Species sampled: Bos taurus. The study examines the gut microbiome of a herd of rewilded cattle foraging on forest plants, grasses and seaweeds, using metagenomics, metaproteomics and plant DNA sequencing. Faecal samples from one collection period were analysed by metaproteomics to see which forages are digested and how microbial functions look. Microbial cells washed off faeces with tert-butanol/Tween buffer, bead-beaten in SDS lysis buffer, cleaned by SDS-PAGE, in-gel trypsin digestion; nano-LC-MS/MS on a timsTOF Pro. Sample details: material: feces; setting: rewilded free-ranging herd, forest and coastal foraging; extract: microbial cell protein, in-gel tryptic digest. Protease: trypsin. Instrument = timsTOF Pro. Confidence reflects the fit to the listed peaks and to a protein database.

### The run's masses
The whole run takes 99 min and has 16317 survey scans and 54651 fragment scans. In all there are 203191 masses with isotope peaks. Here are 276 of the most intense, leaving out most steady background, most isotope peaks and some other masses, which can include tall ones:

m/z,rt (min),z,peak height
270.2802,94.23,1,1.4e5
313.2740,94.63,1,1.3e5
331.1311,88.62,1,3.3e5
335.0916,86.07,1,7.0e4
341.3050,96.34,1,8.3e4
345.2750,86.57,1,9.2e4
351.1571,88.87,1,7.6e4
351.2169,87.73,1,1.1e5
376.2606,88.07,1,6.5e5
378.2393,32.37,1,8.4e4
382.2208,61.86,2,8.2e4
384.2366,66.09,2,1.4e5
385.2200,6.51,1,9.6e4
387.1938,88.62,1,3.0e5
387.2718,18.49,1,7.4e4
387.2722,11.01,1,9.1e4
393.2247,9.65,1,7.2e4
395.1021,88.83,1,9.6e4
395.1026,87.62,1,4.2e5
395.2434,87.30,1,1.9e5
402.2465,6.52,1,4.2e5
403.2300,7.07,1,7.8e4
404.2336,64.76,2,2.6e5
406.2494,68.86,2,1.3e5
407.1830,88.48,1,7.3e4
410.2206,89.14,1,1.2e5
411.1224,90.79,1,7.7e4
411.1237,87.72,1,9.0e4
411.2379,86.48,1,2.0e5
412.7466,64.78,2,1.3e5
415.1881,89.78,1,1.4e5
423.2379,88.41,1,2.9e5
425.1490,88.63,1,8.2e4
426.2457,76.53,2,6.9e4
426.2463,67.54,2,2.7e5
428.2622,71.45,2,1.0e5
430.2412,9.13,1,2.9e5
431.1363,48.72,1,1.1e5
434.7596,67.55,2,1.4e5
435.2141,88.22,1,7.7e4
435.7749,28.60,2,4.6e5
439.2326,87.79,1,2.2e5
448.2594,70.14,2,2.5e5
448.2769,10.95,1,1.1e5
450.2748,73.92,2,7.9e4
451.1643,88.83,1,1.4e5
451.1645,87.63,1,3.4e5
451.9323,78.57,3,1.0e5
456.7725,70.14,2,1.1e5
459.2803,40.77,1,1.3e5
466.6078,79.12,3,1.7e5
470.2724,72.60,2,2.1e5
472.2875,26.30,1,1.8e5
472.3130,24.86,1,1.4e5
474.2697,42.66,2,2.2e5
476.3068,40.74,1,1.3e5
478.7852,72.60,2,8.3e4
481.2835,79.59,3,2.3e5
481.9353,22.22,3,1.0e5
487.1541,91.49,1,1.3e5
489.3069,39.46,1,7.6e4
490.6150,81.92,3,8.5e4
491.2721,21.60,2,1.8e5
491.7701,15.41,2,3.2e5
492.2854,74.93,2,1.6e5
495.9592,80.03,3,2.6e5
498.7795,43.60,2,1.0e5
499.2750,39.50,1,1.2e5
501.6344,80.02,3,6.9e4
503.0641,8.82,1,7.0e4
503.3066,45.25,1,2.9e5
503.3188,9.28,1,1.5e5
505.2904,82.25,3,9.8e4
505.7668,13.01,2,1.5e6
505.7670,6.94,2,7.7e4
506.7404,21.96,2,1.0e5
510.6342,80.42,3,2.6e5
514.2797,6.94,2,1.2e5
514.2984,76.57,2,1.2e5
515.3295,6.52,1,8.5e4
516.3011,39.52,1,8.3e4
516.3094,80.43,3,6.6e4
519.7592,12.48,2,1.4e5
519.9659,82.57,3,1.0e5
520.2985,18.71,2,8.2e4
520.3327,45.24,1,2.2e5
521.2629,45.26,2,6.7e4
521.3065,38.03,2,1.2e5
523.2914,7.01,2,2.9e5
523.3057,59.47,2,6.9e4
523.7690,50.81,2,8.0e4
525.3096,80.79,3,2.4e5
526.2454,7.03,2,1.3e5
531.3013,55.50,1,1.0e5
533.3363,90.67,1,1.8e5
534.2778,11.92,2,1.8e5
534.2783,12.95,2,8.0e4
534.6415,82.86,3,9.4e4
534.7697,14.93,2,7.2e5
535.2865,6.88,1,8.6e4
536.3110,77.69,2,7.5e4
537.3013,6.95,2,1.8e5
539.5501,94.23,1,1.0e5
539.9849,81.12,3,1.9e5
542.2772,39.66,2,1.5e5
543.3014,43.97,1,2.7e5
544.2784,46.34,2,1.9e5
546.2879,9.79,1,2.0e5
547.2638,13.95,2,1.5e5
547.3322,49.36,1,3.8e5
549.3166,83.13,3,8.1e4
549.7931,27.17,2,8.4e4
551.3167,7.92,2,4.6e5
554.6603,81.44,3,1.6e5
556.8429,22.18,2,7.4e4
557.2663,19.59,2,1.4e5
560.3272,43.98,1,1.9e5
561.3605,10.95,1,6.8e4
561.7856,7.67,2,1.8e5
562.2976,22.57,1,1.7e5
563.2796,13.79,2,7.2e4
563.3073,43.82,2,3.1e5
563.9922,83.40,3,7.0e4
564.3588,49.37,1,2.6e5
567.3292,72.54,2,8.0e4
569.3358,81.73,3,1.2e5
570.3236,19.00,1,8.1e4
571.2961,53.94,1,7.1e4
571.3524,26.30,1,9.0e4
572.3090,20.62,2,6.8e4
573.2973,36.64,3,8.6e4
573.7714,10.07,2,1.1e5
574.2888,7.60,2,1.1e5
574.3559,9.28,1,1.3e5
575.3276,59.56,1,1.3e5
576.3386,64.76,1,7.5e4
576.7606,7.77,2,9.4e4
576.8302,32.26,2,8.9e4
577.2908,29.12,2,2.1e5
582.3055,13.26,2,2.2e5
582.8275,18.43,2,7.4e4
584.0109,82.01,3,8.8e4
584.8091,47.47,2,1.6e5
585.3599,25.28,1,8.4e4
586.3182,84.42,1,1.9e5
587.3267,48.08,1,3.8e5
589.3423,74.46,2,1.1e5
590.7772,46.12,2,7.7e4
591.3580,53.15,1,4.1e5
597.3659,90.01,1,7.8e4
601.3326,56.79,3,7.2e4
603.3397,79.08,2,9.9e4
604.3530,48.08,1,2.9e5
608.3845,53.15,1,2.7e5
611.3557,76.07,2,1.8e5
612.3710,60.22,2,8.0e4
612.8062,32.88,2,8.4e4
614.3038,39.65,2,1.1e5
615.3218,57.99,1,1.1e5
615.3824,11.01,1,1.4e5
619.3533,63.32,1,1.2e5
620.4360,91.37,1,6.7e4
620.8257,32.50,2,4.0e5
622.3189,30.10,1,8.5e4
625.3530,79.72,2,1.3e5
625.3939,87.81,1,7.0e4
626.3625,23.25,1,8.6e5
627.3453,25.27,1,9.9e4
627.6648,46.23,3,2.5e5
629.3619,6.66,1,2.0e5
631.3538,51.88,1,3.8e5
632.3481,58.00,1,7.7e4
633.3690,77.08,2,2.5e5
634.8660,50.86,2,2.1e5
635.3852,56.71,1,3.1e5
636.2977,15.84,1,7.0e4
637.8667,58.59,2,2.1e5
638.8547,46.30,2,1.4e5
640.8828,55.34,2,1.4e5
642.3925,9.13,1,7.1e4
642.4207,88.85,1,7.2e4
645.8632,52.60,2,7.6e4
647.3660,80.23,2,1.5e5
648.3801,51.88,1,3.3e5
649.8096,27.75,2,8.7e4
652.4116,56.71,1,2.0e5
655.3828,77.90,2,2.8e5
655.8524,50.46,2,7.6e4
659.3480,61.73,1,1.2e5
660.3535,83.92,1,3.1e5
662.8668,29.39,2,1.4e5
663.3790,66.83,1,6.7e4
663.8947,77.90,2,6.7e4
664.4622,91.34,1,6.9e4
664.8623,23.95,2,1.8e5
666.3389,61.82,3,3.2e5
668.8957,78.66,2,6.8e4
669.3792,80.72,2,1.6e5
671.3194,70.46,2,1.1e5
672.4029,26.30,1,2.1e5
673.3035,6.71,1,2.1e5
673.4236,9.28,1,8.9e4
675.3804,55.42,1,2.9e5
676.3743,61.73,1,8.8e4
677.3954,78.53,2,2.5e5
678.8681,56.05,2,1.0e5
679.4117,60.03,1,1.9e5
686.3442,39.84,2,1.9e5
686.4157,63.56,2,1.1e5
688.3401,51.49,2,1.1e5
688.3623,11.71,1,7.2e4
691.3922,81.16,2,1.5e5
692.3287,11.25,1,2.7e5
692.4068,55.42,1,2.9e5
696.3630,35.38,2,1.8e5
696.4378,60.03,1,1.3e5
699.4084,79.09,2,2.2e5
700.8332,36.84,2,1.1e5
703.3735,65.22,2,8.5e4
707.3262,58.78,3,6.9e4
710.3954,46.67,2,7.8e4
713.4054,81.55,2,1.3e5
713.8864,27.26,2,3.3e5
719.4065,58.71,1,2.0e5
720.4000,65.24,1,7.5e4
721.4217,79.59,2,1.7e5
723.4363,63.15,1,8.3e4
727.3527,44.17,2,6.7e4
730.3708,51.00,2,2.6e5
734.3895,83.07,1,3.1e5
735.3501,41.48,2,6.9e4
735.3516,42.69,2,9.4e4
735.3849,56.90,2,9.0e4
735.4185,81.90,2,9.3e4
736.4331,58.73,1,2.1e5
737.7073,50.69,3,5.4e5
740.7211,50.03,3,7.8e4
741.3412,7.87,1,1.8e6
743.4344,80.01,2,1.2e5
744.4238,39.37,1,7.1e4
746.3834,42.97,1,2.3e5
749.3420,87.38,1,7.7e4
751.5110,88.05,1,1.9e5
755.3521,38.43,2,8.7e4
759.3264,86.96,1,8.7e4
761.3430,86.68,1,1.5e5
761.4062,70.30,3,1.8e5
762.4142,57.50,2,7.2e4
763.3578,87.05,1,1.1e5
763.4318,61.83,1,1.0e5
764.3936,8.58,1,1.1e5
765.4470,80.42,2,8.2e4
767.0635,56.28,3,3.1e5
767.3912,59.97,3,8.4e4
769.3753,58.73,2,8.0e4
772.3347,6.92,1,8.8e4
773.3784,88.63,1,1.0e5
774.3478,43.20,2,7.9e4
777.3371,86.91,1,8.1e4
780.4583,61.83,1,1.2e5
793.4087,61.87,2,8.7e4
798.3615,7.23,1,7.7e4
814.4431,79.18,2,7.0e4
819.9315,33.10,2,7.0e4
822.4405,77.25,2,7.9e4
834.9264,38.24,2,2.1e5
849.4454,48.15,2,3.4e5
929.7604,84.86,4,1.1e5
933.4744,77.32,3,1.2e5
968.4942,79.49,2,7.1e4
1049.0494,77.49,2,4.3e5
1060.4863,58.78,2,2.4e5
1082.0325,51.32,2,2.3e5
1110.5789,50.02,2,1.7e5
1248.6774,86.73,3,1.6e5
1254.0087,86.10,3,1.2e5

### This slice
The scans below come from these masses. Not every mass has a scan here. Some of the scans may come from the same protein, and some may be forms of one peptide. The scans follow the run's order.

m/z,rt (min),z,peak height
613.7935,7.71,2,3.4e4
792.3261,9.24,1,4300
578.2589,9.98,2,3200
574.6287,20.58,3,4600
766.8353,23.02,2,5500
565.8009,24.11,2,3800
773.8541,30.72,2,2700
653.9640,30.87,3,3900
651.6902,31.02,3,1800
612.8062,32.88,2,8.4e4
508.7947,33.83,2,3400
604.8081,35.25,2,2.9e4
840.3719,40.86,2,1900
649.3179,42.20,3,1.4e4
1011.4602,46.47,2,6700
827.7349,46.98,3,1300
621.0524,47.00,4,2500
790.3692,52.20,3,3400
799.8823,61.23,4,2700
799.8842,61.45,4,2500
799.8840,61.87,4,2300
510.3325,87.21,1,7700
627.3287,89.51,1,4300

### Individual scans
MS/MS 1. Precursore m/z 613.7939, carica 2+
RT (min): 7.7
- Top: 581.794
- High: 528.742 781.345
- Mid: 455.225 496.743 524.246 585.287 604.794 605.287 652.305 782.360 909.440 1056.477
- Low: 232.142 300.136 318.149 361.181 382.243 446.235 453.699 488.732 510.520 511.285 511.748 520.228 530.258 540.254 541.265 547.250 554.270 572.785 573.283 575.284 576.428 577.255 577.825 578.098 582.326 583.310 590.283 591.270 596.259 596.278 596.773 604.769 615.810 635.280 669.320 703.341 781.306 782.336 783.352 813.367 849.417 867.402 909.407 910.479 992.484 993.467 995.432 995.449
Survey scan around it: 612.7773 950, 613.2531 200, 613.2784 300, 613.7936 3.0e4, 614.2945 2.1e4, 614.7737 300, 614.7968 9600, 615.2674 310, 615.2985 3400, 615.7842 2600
Best match: GLM(ox)KEQYEGR
Estimated confidence: 0.99
Runners-up: none
Protein: a variant or close relative of Polymeric immunoglobulin receptor (PIGR, P81265)
Fragment assignments:
prec-CH4SO++	581.794
y8++	528.742
y6	781.345
y5	652.305
y7	909.440
prec-NH3++	605.287
y4	524.246
y8-CH4SO++	496.743
prec-H2O++	604.794
y9++	585.287
y8	1056.477
y7++	455.225
b3	318.149
b5	575.284
y2	232.142
y5-NH3	635.280
b4	446.235
b6	703.341
b8	995.449
b5-CH4SO	511.285
y8-NH3++	520.228
b4-CH4SO	382.243
y3	361.181
y8-CH4SO	992.484
b3-H2O	300.136

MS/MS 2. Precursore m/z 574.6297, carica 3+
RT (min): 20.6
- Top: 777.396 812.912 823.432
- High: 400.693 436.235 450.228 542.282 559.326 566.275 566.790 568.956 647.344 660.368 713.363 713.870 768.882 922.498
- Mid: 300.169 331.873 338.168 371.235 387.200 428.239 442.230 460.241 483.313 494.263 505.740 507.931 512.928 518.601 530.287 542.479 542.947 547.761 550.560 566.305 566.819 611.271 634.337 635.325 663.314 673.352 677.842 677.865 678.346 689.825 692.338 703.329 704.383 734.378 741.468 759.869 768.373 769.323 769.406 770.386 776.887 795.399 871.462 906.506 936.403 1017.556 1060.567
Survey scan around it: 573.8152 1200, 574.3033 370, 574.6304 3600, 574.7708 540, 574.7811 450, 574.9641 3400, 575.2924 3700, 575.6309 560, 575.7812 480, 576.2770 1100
Best match: PAQASHAHVYTVDLGR
Estimated confidence: 0.99
Runners-up: none
Protein: Polymeric immunoglobulin receptor (PIGR, P81265)
Fragment assignments:
y15++	812.912
y14++	777.396
y7	823.432
prec-NH3+++	568.956
y13++ iso1	713.870
b9++	450.228
y13++	713.363
y6	660.368
y8	922.498
b8++	400.693
y14-NH3++	768.882
y5	559.326
y12++ iso1	678.346
y12++	677.842
y9++	530.287
y11++	634.337
b7	663.314
a7	635.325
y14+++	518.601

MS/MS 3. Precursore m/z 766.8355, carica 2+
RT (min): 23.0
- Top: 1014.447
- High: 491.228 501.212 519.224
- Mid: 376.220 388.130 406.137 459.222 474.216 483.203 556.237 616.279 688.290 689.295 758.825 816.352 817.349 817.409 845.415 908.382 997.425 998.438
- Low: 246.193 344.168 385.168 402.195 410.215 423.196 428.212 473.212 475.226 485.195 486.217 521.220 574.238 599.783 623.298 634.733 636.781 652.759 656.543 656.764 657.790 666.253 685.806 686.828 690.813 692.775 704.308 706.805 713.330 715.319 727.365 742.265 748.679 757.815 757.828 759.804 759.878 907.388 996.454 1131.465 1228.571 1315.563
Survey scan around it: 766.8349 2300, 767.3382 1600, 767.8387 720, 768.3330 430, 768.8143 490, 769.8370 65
Best match: GC(cam)STLPTQNDGPSQA
Estimated confidence: 0.99
Runners-up: none
Protein: a variant or close relative of Polymeric immunoglobulin receptor (PIGR, P81265)
Fragment assignments:
y10	1014.447
b5-H2O	501.212
b5	519.224
a5	491.228
b4-H2O	388.130
y7	688.290
y5	459.222
y6-H2O	556.237
y8	816.352
b6	616.279
b4	406.137
y10-NH3	997.425
b13	1315.563
y10-H2O	996.454
prec-H2O++	757.828
y4	402.195
b11	1131.465
y4-NH3	385.168
y6	574.238
y12	1228.571

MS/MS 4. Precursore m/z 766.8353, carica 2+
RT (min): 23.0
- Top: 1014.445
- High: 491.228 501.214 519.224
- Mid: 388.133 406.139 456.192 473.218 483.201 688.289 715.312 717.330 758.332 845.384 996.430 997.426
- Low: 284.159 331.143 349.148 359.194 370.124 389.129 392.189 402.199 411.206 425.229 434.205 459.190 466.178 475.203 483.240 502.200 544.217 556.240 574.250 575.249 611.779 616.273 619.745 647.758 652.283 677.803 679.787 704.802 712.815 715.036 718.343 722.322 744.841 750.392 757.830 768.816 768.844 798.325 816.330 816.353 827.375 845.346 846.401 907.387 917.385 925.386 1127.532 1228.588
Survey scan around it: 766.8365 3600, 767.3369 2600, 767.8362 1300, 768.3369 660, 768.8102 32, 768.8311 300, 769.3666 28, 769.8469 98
Same precursor as scan 3 and at about the same time. Shared peaks include that scan's b5, b6, y4, y6, y7, y8, y10 and y12.
Best match: GC(cam)STLPTQNDGPSQA
Estimated confidence: 0.99
Runners-up: none
Protein: a variant or close relative of Polymeric immunoglobulin receptor (PIGR, P81265)
Fragment assignments:
y10	1014.445
b5	519.224
b5-H2O	501.214
a5	491.228
b4-H2O	388.133
b4	406.139
y10-NH3	997.426
b8	845.384
y7	688.289
b7	717.330
y10-H2O	996.430
prec-NH3++	758.332
y8	816.353
prec-H2O++	757.830
b8-H2O	827.375
y11	1127.532
y6-H2O	556.240
y9	917.385
y4	402.199
y12	1228.588
b6	616.273
y8-H2O	798.325
y6	574.250

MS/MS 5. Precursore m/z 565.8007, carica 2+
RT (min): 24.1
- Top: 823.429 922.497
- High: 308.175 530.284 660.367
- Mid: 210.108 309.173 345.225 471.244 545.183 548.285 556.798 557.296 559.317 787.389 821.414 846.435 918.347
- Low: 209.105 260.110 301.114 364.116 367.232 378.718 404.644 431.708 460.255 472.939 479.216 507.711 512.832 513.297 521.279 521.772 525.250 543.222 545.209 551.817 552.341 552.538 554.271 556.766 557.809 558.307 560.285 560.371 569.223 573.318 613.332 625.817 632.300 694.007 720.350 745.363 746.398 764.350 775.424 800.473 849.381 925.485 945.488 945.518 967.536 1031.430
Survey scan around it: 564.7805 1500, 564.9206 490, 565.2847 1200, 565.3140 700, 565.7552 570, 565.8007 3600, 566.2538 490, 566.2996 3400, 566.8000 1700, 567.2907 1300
Compared with scan 2, this peptide measures about 591.28 Da lighter. Recurring here: scan 2's y5, y6, y7, y8 and y9++.
Best match: AHVYTVDLGR
Estimated confidence: 0.99
Runners-up: none
Protein: Polymeric immunoglobulin receptor (PIGR, P81265)
Fragment assignments:
y7	823.429
y8	922.497
y9++	530.284
y6	660.367
b3	308.175
y3	345.225
prec-NH3++	557.296
prec-H2O++	556.798
y5	559.317
y9-H2O++	521.279
b5-H2O	554.271
y9-NH3++	521.772
y4	460.255
b2	209.105
int YTVD	479.216

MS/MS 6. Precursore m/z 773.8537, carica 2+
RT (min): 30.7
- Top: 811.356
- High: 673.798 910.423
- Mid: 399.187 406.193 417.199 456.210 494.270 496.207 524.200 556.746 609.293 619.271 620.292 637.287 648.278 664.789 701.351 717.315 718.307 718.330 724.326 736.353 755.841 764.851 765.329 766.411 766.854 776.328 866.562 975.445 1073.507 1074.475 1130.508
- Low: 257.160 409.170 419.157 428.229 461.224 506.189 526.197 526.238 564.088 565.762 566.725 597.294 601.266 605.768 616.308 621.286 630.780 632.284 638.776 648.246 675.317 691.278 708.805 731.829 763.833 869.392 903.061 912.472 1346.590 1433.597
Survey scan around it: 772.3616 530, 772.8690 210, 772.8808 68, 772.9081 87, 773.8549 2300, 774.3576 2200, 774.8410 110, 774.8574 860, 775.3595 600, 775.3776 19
Best match: ISSEGYVSDDYVGR
Estimated confidence: 0.99
Runners-up: none
Protein: Polymeric immunoglobulin receptor (PIGR, P81265)
Fragment assignments:
y7	811.356
y8	910.423
y12++	673.798
y6	724.326
y10	1130.508
b7	736.353
prec-H2O++	764.851
b4	417.199
y12-H2O++	664.789
b7-H2O	718.330
b6	637.287
b6-H2O	619.271
y5	609.293
y9	1073.507
b5-H2O	456.210
b4-H2O	399.187
y4	494.270
y13++	717.315
prec-NH3++	765.329
y10-H2O++	556.746
y10++	565.762
y13-NH3++	708.805
y13	1433.597
y12	1346.590
y11-H2O++	621.286

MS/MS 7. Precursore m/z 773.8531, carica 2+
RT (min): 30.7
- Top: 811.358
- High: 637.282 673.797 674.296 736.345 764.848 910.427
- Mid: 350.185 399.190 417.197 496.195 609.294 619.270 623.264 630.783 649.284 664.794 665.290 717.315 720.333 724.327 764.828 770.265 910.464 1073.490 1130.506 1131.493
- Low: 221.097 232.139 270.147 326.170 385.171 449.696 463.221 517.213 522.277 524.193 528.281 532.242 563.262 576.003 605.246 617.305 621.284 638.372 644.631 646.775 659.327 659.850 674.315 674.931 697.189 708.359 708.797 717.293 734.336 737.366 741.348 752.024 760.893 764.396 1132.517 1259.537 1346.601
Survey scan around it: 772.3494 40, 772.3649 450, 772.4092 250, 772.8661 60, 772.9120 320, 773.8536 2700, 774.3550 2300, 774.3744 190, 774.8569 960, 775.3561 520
The same precursor as scan 6 and at about the same time. The peaks in common include scan 6's y6, y7, y8, y9, y10, y12, y12++ and y13++.
Best match: ISSEGYVSDDYVGR
Estimated confidence: 0.99
Runners-up: none
Protein: Polymeric immunoglobulin receptor (PIGR, P81265)
Fragment assignments:
y7	811.358
y8	910.427
b7	736.345
b6	637.282
y12++ iso1	674.296
y12++	673.797
prec-H2O++	764.848
y13++	717.315
y10	1130.506
b4	417.197
y6	724.327
y9	1073.490
y12-NH3++	665.290
b6-H2O	619.270
b4-H2O	399.190
y5	609.294
y12-H2O++	664.794
y11	1259.537
a7	708.359
b3-H2O	270.147
y11-H2O++	621.284
y13-NH3++	708.797
y12	1346.601
y2	232.139

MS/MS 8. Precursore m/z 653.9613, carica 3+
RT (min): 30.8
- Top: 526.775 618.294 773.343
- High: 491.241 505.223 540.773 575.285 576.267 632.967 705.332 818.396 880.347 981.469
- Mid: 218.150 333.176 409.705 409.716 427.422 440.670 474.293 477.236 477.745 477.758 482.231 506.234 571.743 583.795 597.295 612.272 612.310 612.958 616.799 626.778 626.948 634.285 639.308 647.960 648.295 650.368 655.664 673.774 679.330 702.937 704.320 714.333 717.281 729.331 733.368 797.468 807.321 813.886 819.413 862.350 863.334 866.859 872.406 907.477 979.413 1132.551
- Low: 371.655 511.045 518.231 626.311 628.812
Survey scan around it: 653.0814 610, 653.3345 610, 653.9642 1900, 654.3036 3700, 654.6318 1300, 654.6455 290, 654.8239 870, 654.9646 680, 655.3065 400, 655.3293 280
Best match: VKLSDAGM(diox)YVC(cam)QAGDDAK
Estimated confidence: 0.40
Runners-up: something else (0.60)
Protein: Polymeric immunoglobulin receptor (PIGR, P81265), if the peptide is right
Fragment assignments:
y6	576.267
y5	505.223
y7	704.320
prec-NH3+++	648.295
y3	333.176
prec-H2O+++	647.960
y16++	866.859
y2	218.150
y12++	673.774

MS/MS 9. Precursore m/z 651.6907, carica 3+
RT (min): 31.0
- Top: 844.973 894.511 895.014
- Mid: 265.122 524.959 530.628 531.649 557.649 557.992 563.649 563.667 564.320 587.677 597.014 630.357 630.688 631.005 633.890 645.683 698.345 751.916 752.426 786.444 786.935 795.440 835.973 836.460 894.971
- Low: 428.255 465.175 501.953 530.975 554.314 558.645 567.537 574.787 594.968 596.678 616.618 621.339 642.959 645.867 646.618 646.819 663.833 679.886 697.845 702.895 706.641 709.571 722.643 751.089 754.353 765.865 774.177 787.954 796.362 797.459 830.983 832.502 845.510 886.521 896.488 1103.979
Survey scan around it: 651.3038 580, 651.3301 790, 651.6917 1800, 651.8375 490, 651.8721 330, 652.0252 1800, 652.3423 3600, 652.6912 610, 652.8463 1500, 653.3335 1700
Best match: TIDRLAGKPTHVNVSVVM(ox)
Estimated confidence: 0.35
Runners-up: something else (0.65)
Protein: Ig-like domain-containing protein (A5D7Q2), if the peptide is right
Fragment assignments:
b17++ iso1	895.014
b17++	894.511
b16++	844.973
y2	265.122
prec-H2O+++	645.683
b16-H2O++	835.973
b15++	795.440
b16-NH3++	836.460
prec-CH4SO+++ iso1	630.688
prec-CH4SO+++	630.357
b15-H2O++	786.444
b14++	751.916
b15-NH3++	786.935
b8++	428.255

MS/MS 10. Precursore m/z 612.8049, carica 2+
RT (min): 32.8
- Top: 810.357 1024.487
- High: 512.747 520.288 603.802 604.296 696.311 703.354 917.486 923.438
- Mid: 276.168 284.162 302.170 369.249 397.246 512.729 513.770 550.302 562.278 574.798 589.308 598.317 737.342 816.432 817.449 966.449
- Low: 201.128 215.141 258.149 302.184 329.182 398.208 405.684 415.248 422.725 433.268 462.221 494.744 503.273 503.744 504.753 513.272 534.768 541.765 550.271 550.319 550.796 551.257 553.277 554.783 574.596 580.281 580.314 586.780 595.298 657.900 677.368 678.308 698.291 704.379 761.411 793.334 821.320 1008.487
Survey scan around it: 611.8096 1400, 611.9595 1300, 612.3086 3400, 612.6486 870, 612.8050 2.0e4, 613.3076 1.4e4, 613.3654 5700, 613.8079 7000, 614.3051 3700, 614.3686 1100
Best match: TVTINC(cam)P(ox)FTR
Estimated confidence: 0.70
Runners-up: something else (0.30)
Protein: Polymeric immunoglobulin receptor (PIGR, P81265), if the peptide is right
Fragment assignments:
y8	1024.487
y6	810.357
y8++	512.747
y7	923.438
prec-H2O++	603.802
prec-NH3++	604.296
y5	696.311
b3	302.170
b4-H2O	397.246
b3-H2O	284.162
y9++	562.278
y2	276.168
y6++	405.684
y6-NH3	793.334
int TIN	329.182
y7++	462.221
b4	415.248
y8-H2O++	503.744
y5-H2O	678.308
y9-H2O++	553.277
int TI	215.141

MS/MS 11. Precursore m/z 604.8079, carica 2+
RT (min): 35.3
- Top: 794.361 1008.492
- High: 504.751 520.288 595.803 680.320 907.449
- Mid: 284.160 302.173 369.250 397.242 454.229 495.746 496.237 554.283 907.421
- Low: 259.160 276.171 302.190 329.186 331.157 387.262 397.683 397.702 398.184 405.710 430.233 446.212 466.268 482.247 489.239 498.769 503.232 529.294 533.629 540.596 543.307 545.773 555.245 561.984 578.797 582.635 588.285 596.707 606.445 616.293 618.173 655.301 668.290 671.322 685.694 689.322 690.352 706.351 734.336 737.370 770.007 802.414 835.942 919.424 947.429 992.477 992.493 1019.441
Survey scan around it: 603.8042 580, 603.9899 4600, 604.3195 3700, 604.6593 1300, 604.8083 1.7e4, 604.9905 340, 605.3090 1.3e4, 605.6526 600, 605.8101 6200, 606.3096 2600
Best match: TVTINC(cam)PFTR
Estimated confidence: 0.99
Runners-up: none
Protein: Polymeric immunoglobulin receptor (PIGR, P81265)
Fragment assignments:
y6	794.361
y8	1008.492
y7	907.449
y8++	504.751
y5	680.320
y4	520.288
prec-H2O++	595.803
b3	302.173
b3-H2O	284.160
b4-H2O	397.242
y8-H2O++	495.746
y9++	554.283
y8-NH3++	496.237
y7++	454.229
y6++	397.683
b6-H2O	671.322
y9-NH3++	545.773
b6	689.322
b5	529.294
y2	276.171

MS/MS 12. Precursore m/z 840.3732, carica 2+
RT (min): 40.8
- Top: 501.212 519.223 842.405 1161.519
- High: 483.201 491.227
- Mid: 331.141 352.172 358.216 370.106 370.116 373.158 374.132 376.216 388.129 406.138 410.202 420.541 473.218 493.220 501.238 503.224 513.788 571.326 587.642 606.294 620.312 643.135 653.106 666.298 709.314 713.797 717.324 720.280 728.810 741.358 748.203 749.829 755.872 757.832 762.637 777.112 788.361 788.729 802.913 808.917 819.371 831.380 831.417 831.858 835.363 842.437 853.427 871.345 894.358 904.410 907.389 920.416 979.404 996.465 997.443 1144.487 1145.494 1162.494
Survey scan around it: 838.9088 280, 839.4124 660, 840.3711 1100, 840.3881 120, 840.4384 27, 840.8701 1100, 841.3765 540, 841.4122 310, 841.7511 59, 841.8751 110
Relative to scan 3, the neutral mass is about 147.08 Da heavier. Shared peaks include scan 3's b4 and b5. Moved by the same mass: that scan's y5 to 606.294 (y6 here), y7 to 835.363 (y8 here), y10 to 1161.519 (y11 here).
Best match: GC(cam)STLPTQNDGPSQAF
Estimated confidence: 0.85
Runners-up: something else (0.15)
Protein: a variant or close relative of Polymeric immunoglobulin receptor (PIGR, P81265)
Fragment assignments:
b5	519.223
b5-H2O	501.212
y11	1161.519
a5	491.227
b4-H2O	388.129
y8	835.363
b4	406.138
b7	717.324
prec-NH3++	831.858
y6	606.294
y11-NH3	1144.487

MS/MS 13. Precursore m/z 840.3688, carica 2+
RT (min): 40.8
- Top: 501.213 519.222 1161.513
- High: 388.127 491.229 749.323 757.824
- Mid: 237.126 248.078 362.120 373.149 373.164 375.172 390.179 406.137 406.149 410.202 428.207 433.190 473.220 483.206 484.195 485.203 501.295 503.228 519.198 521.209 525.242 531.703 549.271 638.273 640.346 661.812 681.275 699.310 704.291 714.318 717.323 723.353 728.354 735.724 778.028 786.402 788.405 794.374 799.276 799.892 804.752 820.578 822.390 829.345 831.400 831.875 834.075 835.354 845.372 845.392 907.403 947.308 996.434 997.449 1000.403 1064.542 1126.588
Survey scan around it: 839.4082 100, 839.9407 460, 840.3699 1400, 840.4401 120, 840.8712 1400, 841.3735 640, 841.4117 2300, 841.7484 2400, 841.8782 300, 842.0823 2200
Same precursor as scan 12 and at about the same time. Shared peaks include that scan's b4, b5, b7, y8 and y11.
Best match: GC(cam)STLPTQNDGPSQAF
Estimated confidence: 0.90
Runners-up: none
Protein: a variant or close relative of Polymeric immunoglobulin receptor (PIGR, P81265)
Fragment assignments:
b5-H2O	501.213
b5	519.222
y11	1161.513
a5	491.229
b4-H2O	388.127
b4	406.137
y5	549.271
b7	717.323
y8	835.354
y7-NH3	704.291
b8	845.392
b7-H2O	699.310
y2	237.126

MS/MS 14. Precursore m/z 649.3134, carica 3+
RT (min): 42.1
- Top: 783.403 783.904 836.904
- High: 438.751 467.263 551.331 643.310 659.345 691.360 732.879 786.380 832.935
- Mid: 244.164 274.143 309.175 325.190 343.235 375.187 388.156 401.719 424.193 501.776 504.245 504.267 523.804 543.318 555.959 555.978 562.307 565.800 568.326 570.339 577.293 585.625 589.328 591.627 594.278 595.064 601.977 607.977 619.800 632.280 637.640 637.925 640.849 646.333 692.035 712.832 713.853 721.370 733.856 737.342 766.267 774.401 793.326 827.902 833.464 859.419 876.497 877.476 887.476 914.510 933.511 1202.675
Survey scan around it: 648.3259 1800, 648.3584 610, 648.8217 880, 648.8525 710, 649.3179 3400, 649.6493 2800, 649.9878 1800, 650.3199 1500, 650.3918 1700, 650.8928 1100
Best match: unknown

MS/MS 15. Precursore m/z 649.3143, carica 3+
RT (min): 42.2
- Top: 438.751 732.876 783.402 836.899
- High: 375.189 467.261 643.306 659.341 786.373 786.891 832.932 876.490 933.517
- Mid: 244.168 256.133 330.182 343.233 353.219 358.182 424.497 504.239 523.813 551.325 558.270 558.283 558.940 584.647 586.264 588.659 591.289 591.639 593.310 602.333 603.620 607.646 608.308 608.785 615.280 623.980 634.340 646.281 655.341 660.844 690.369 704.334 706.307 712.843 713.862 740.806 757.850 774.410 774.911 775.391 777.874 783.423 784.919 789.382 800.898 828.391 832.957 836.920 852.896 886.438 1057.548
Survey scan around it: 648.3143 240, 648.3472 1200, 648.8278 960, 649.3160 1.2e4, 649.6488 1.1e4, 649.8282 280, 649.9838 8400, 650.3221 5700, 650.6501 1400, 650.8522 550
Best match: not identified

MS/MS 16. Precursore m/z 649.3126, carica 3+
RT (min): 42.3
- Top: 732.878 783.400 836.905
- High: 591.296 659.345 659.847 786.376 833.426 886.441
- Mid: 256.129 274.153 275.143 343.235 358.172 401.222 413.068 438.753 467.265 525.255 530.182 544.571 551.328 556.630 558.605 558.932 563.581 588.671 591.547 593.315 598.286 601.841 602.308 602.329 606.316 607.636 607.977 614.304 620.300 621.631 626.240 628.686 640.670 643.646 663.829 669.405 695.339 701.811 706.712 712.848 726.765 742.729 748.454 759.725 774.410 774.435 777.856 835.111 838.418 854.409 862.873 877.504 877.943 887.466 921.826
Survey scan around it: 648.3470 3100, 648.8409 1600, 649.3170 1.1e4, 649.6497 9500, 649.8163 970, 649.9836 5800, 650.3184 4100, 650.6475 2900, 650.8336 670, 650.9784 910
Best match: unassigned

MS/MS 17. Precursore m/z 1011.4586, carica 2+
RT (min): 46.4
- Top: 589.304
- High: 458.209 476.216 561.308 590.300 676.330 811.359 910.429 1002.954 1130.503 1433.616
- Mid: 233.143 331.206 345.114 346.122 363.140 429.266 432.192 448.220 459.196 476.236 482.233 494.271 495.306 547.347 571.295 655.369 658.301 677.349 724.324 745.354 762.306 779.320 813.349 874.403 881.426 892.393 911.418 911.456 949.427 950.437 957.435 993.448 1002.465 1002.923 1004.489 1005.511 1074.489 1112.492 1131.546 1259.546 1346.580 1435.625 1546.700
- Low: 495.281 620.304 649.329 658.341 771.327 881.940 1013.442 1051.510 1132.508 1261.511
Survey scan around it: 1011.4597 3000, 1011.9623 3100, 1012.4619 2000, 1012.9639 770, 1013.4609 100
Relative to scan 6, the neutral mass is about 475.21 Da heavier. Recurring here: that scan's y4, y6, y7, y8, y10, y12 and y13. Shifted by that mass: that scan's b4 to 892.393 (b8 here), b6 to 1112.492 (b10 here).
Best match: C(cam)TTLISSEGYVSDDYVGR
Estimated confidence: 0.99
Runners-up: none
Protein: Polymeric immunoglobulin receptor (PIGR, P81265)
Fragment assignments:
b5	589.304
y7	811.359
b4	476.216
prec-NH3++	1002.954
b4-H2O	458.209
a5	561.308
y10	1130.503
y8	910.429
b6	676.330
y13	1433.616
b8-H2O	874.403
y4	494.271
prec-H2O++	1002.465
b3	363.140
b7-H2O	745.354
a4	448.220
y11	1259.546
b9	949.427
y6	724.324
y3	331.206
y14	1546.700
b5-H2O	571.295
b10	1112.492
y12	1346.580
b8	892.393

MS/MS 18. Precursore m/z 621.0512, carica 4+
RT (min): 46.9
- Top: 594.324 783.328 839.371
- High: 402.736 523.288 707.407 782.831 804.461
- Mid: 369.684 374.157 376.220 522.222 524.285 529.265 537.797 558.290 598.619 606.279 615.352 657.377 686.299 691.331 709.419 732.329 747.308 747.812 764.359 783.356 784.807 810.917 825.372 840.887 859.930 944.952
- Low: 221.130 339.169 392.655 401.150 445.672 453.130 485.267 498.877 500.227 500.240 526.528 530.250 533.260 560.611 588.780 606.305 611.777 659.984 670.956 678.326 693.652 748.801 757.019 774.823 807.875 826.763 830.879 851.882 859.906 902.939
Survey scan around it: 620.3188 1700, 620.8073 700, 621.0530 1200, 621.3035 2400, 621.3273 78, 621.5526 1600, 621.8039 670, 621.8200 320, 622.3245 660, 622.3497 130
Best match: KQGDTFSC(cam)M(ox)VGHEALPLAFTQK
Estimated confidence: 0.80
Runners-up: KQGDTFSC(cam)MVGH(ox)EALPLAFTQK (0.10)
Protein: Ig-like domain-containing protein (A5D7Q2)
Fragment assignments for the first candidate:
b15++	839.371
y5	594.324
b14++ iso1	783.328
y7++	402.736
b14++	782.831
y7	804.461
y6	707.407
y4	523.288
y3	376.220
b14+++	522.222
b13++ iso1	747.812
b13++	747.308
b7	764.359
b5	530.250
y16++	902.939
b6++	339.169

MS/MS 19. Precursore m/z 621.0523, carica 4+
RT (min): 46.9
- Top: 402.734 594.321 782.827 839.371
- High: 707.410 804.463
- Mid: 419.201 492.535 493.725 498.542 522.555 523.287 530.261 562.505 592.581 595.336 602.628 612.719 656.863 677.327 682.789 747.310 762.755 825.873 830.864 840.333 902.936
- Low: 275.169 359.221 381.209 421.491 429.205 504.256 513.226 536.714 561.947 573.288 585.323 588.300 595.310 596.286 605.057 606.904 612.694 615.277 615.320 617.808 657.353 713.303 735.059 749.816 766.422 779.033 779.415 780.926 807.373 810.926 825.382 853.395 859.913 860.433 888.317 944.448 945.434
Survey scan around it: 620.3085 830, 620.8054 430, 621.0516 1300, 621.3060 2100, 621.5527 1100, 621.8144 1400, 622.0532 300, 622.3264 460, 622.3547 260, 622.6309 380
Best match: KQGDTFSC(cam)M(ox)VGHEALPLAFTQK
Estimated confidence: 0.90
Runners-up: KQGDTFSC(cam)MVGH(ox)EALPLAFTQK (0.10)
Protein: Ig-like domain-containing protein (A5D7Q2)
Fragment assignments for the first candidate:
b15++	839.371
y7++	402.734
y5	594.321
b14++	782.827
y7	804.463
y6	707.410
y4	523.287
b13++	747.310
b6	677.327
b5	530.261
b12++	682.789
b13+++	498.542
b15-NH3++	830.864
y16++	902.936
y15+++	573.288
prec-CH4SO++++	605.057
b5-NH3	513.226
b17++	944.448
y14++	779.415
b4	429.205
y2	275.169
b21+++	779.033

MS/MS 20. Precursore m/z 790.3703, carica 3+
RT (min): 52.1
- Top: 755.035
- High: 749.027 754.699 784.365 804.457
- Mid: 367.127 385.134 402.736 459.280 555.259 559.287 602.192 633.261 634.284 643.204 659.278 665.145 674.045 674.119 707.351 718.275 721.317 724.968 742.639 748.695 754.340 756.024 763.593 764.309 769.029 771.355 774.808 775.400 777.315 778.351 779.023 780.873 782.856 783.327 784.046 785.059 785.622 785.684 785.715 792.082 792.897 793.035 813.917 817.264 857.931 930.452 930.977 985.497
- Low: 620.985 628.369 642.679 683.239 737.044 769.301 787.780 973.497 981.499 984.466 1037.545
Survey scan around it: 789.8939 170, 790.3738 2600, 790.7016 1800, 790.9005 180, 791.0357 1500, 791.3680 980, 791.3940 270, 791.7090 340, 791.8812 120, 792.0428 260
Best match: not identified

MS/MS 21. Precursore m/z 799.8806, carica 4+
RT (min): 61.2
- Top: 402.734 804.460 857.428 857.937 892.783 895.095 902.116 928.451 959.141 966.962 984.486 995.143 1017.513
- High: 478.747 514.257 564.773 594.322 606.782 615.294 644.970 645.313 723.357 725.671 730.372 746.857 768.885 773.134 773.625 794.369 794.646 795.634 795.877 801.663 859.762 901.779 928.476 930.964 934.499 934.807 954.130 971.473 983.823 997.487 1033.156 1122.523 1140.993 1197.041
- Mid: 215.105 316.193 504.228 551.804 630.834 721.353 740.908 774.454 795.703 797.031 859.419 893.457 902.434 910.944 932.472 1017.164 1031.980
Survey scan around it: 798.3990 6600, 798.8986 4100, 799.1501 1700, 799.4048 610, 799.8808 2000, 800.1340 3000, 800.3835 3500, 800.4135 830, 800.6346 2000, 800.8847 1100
Best match: VDAEVWKQGDTFSC(cam)M(diox)VGHEALPLAFTQK
Estimated confidence: 0.35
Runners-up: something else (0.65)
Protein: Ig-like domain-containing protein (A5D7Q2), if the peptide is right
Fragment assignments:
y7	804.460
y23+++	895.095
y7++	402.734
y17++	984.486
b5	514.257
b10++	564.773
b21++	1197.041
y5	594.322
y27+++	1033.156
b11++	615.294
b11-NH3++	606.782
b8++	478.747
prec-NH3++++	795.634
y16-NH3++	902.434
y16++	910.944
b2	215.105

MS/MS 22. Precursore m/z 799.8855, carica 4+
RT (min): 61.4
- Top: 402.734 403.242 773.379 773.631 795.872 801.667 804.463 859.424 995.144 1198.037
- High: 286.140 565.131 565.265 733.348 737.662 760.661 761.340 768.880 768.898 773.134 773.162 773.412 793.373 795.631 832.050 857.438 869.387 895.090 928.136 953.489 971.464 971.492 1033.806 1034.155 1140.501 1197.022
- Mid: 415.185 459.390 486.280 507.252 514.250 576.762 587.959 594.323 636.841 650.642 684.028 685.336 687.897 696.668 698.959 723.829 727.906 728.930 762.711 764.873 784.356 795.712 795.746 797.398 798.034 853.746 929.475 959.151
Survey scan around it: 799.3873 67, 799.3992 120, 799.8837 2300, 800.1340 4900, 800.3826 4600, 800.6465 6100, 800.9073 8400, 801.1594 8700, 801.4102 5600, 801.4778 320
Best match: VDAEVW(ox)KQGDTFSC(cam)M(ox)VGHEALPLAFTQK
Estimated confidence: 0.30
Runners-up: something else (0.70)
Protein: Ig-like domain-containing protein (A5D7Q2), if the peptide is right
Fragment assignments:
y7	804.463
y7++	402.734
y15++	859.424
b20+++	760.661
prec-NH3++++	795.631
y23+++	895.090
b20++	1140.501
b3	286.140
b21++	1197.022
b4	415.185
y9-NH3++	486.280
y5	594.323
b5	514.250

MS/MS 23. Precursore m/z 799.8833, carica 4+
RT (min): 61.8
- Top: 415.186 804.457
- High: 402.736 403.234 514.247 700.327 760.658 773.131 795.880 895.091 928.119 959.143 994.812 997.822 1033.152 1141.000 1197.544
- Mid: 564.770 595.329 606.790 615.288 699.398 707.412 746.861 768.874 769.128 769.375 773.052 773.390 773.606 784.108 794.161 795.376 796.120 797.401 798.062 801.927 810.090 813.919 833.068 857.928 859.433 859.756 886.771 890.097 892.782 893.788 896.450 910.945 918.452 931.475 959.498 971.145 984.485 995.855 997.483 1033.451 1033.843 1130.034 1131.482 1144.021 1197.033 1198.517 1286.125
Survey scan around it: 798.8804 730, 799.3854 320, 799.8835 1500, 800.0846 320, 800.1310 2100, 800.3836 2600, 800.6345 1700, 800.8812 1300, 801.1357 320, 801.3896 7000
Best match: VDAEVWKQGDTFSC(cam)M(ox)VGH(ox)EALPLAFTQK
Estimated confidence: 0.35
Runners-up: something else (0.65)
Protein: Ig-like domain-containing protein (A5D7Q2), if the peptide is right
Fragment assignments:
y7	804.457
b4	415.186
y27+++	1033.152
y26+++	994.812
y23+++	895.091
b5	514.247
y7++	402.736
b6	700.327
y24+++	928.119
b20+++	760.658
b21++ iso1	1197.544
y16++	910.945
y6	707.412
y22+++	833.068
y17++	984.485
b21++	1197.033
y25+++	971.145
b11++	615.288
prec-H2O++++	795.376
b10++	564.770
b11-NH3++	606.790
b20-H2O++	1131.482

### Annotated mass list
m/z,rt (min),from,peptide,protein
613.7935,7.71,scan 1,GLM(ox)KEQYEGR,a variant or close relative of PIGR
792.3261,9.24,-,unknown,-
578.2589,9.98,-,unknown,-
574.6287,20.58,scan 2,PAQASHAHVYTVDLGR,PIGR
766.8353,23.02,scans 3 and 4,GC(cam)STLPTQNDGPSQA,a variant or close relative of PIGR
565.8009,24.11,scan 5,AHVYTVDLGR,PIGR
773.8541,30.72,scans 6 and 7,ISSEGYVSDDYVGR,PIGR
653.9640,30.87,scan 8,VKLSDAGM(diox)YVC(cam)QAGDDAK (only a guess),"PIGR, if the peptide is right"
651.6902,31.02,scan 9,TIDRLAGKPTHVNVSVVM(ox) (only a guess),"Ig-like domain-containing protein (A5D7Q2), if the peptide is right"
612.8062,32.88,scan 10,TVTINC(cam)P(ox)FTR (uncertain),"PIGR, if the peptide is right"
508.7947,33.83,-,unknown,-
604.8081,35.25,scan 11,TVTINC(cam)PFTR,PIGR
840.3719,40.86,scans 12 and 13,GC(cam)STLPTQNDGPSQAF,a variant or close relative of PIGR
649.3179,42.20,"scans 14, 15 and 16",unknown,-
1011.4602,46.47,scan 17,C(cam)TTLISSEGYVSDDYVGR,PIGR
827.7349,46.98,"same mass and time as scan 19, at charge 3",KQGDTFSC(cam)M(ox)VGHEALPLAFTQK (site uncertain),Ig-like domain-containing protein (A5D7Q2)
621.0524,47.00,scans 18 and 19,KQGDTFSC(cam)M(ox)VGHEALPLAFTQK (site uncertain),Ig-like domain-containing protein (A5D7Q2)
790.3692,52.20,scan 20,unknown,-
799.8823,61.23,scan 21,VDAEVWKQGDTFSC(cam)M(diox)VGHEALPLAFTQK (only a guess),"Ig-like domain-containing protein (A5D7Q2), if the peptide is right"
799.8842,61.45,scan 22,VDAEVW(ox)KQGDTFSC(cam)M(ox)VGHEALPLAFTQK (only a guess),"Ig-like domain-containing protein (A5D7Q2), if the peptide is right"
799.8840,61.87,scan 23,VDAEVWKQGDTFSC(cam)M(ox)VGH(ox)EALPLAFTQK (only a guess),"Ig-like domain-containing protein (A5D7Q2), if the peptide is right"
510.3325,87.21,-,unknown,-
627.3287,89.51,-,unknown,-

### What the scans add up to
- Scans 1, 2, 3, 4, 5, 6, 7, 11, 12, 13 and 17: 8 peptides of Polymeric immunoglobulin receptor (PIGR, P81265) or of its close relatives. Scans 8 and 10 may belong here too.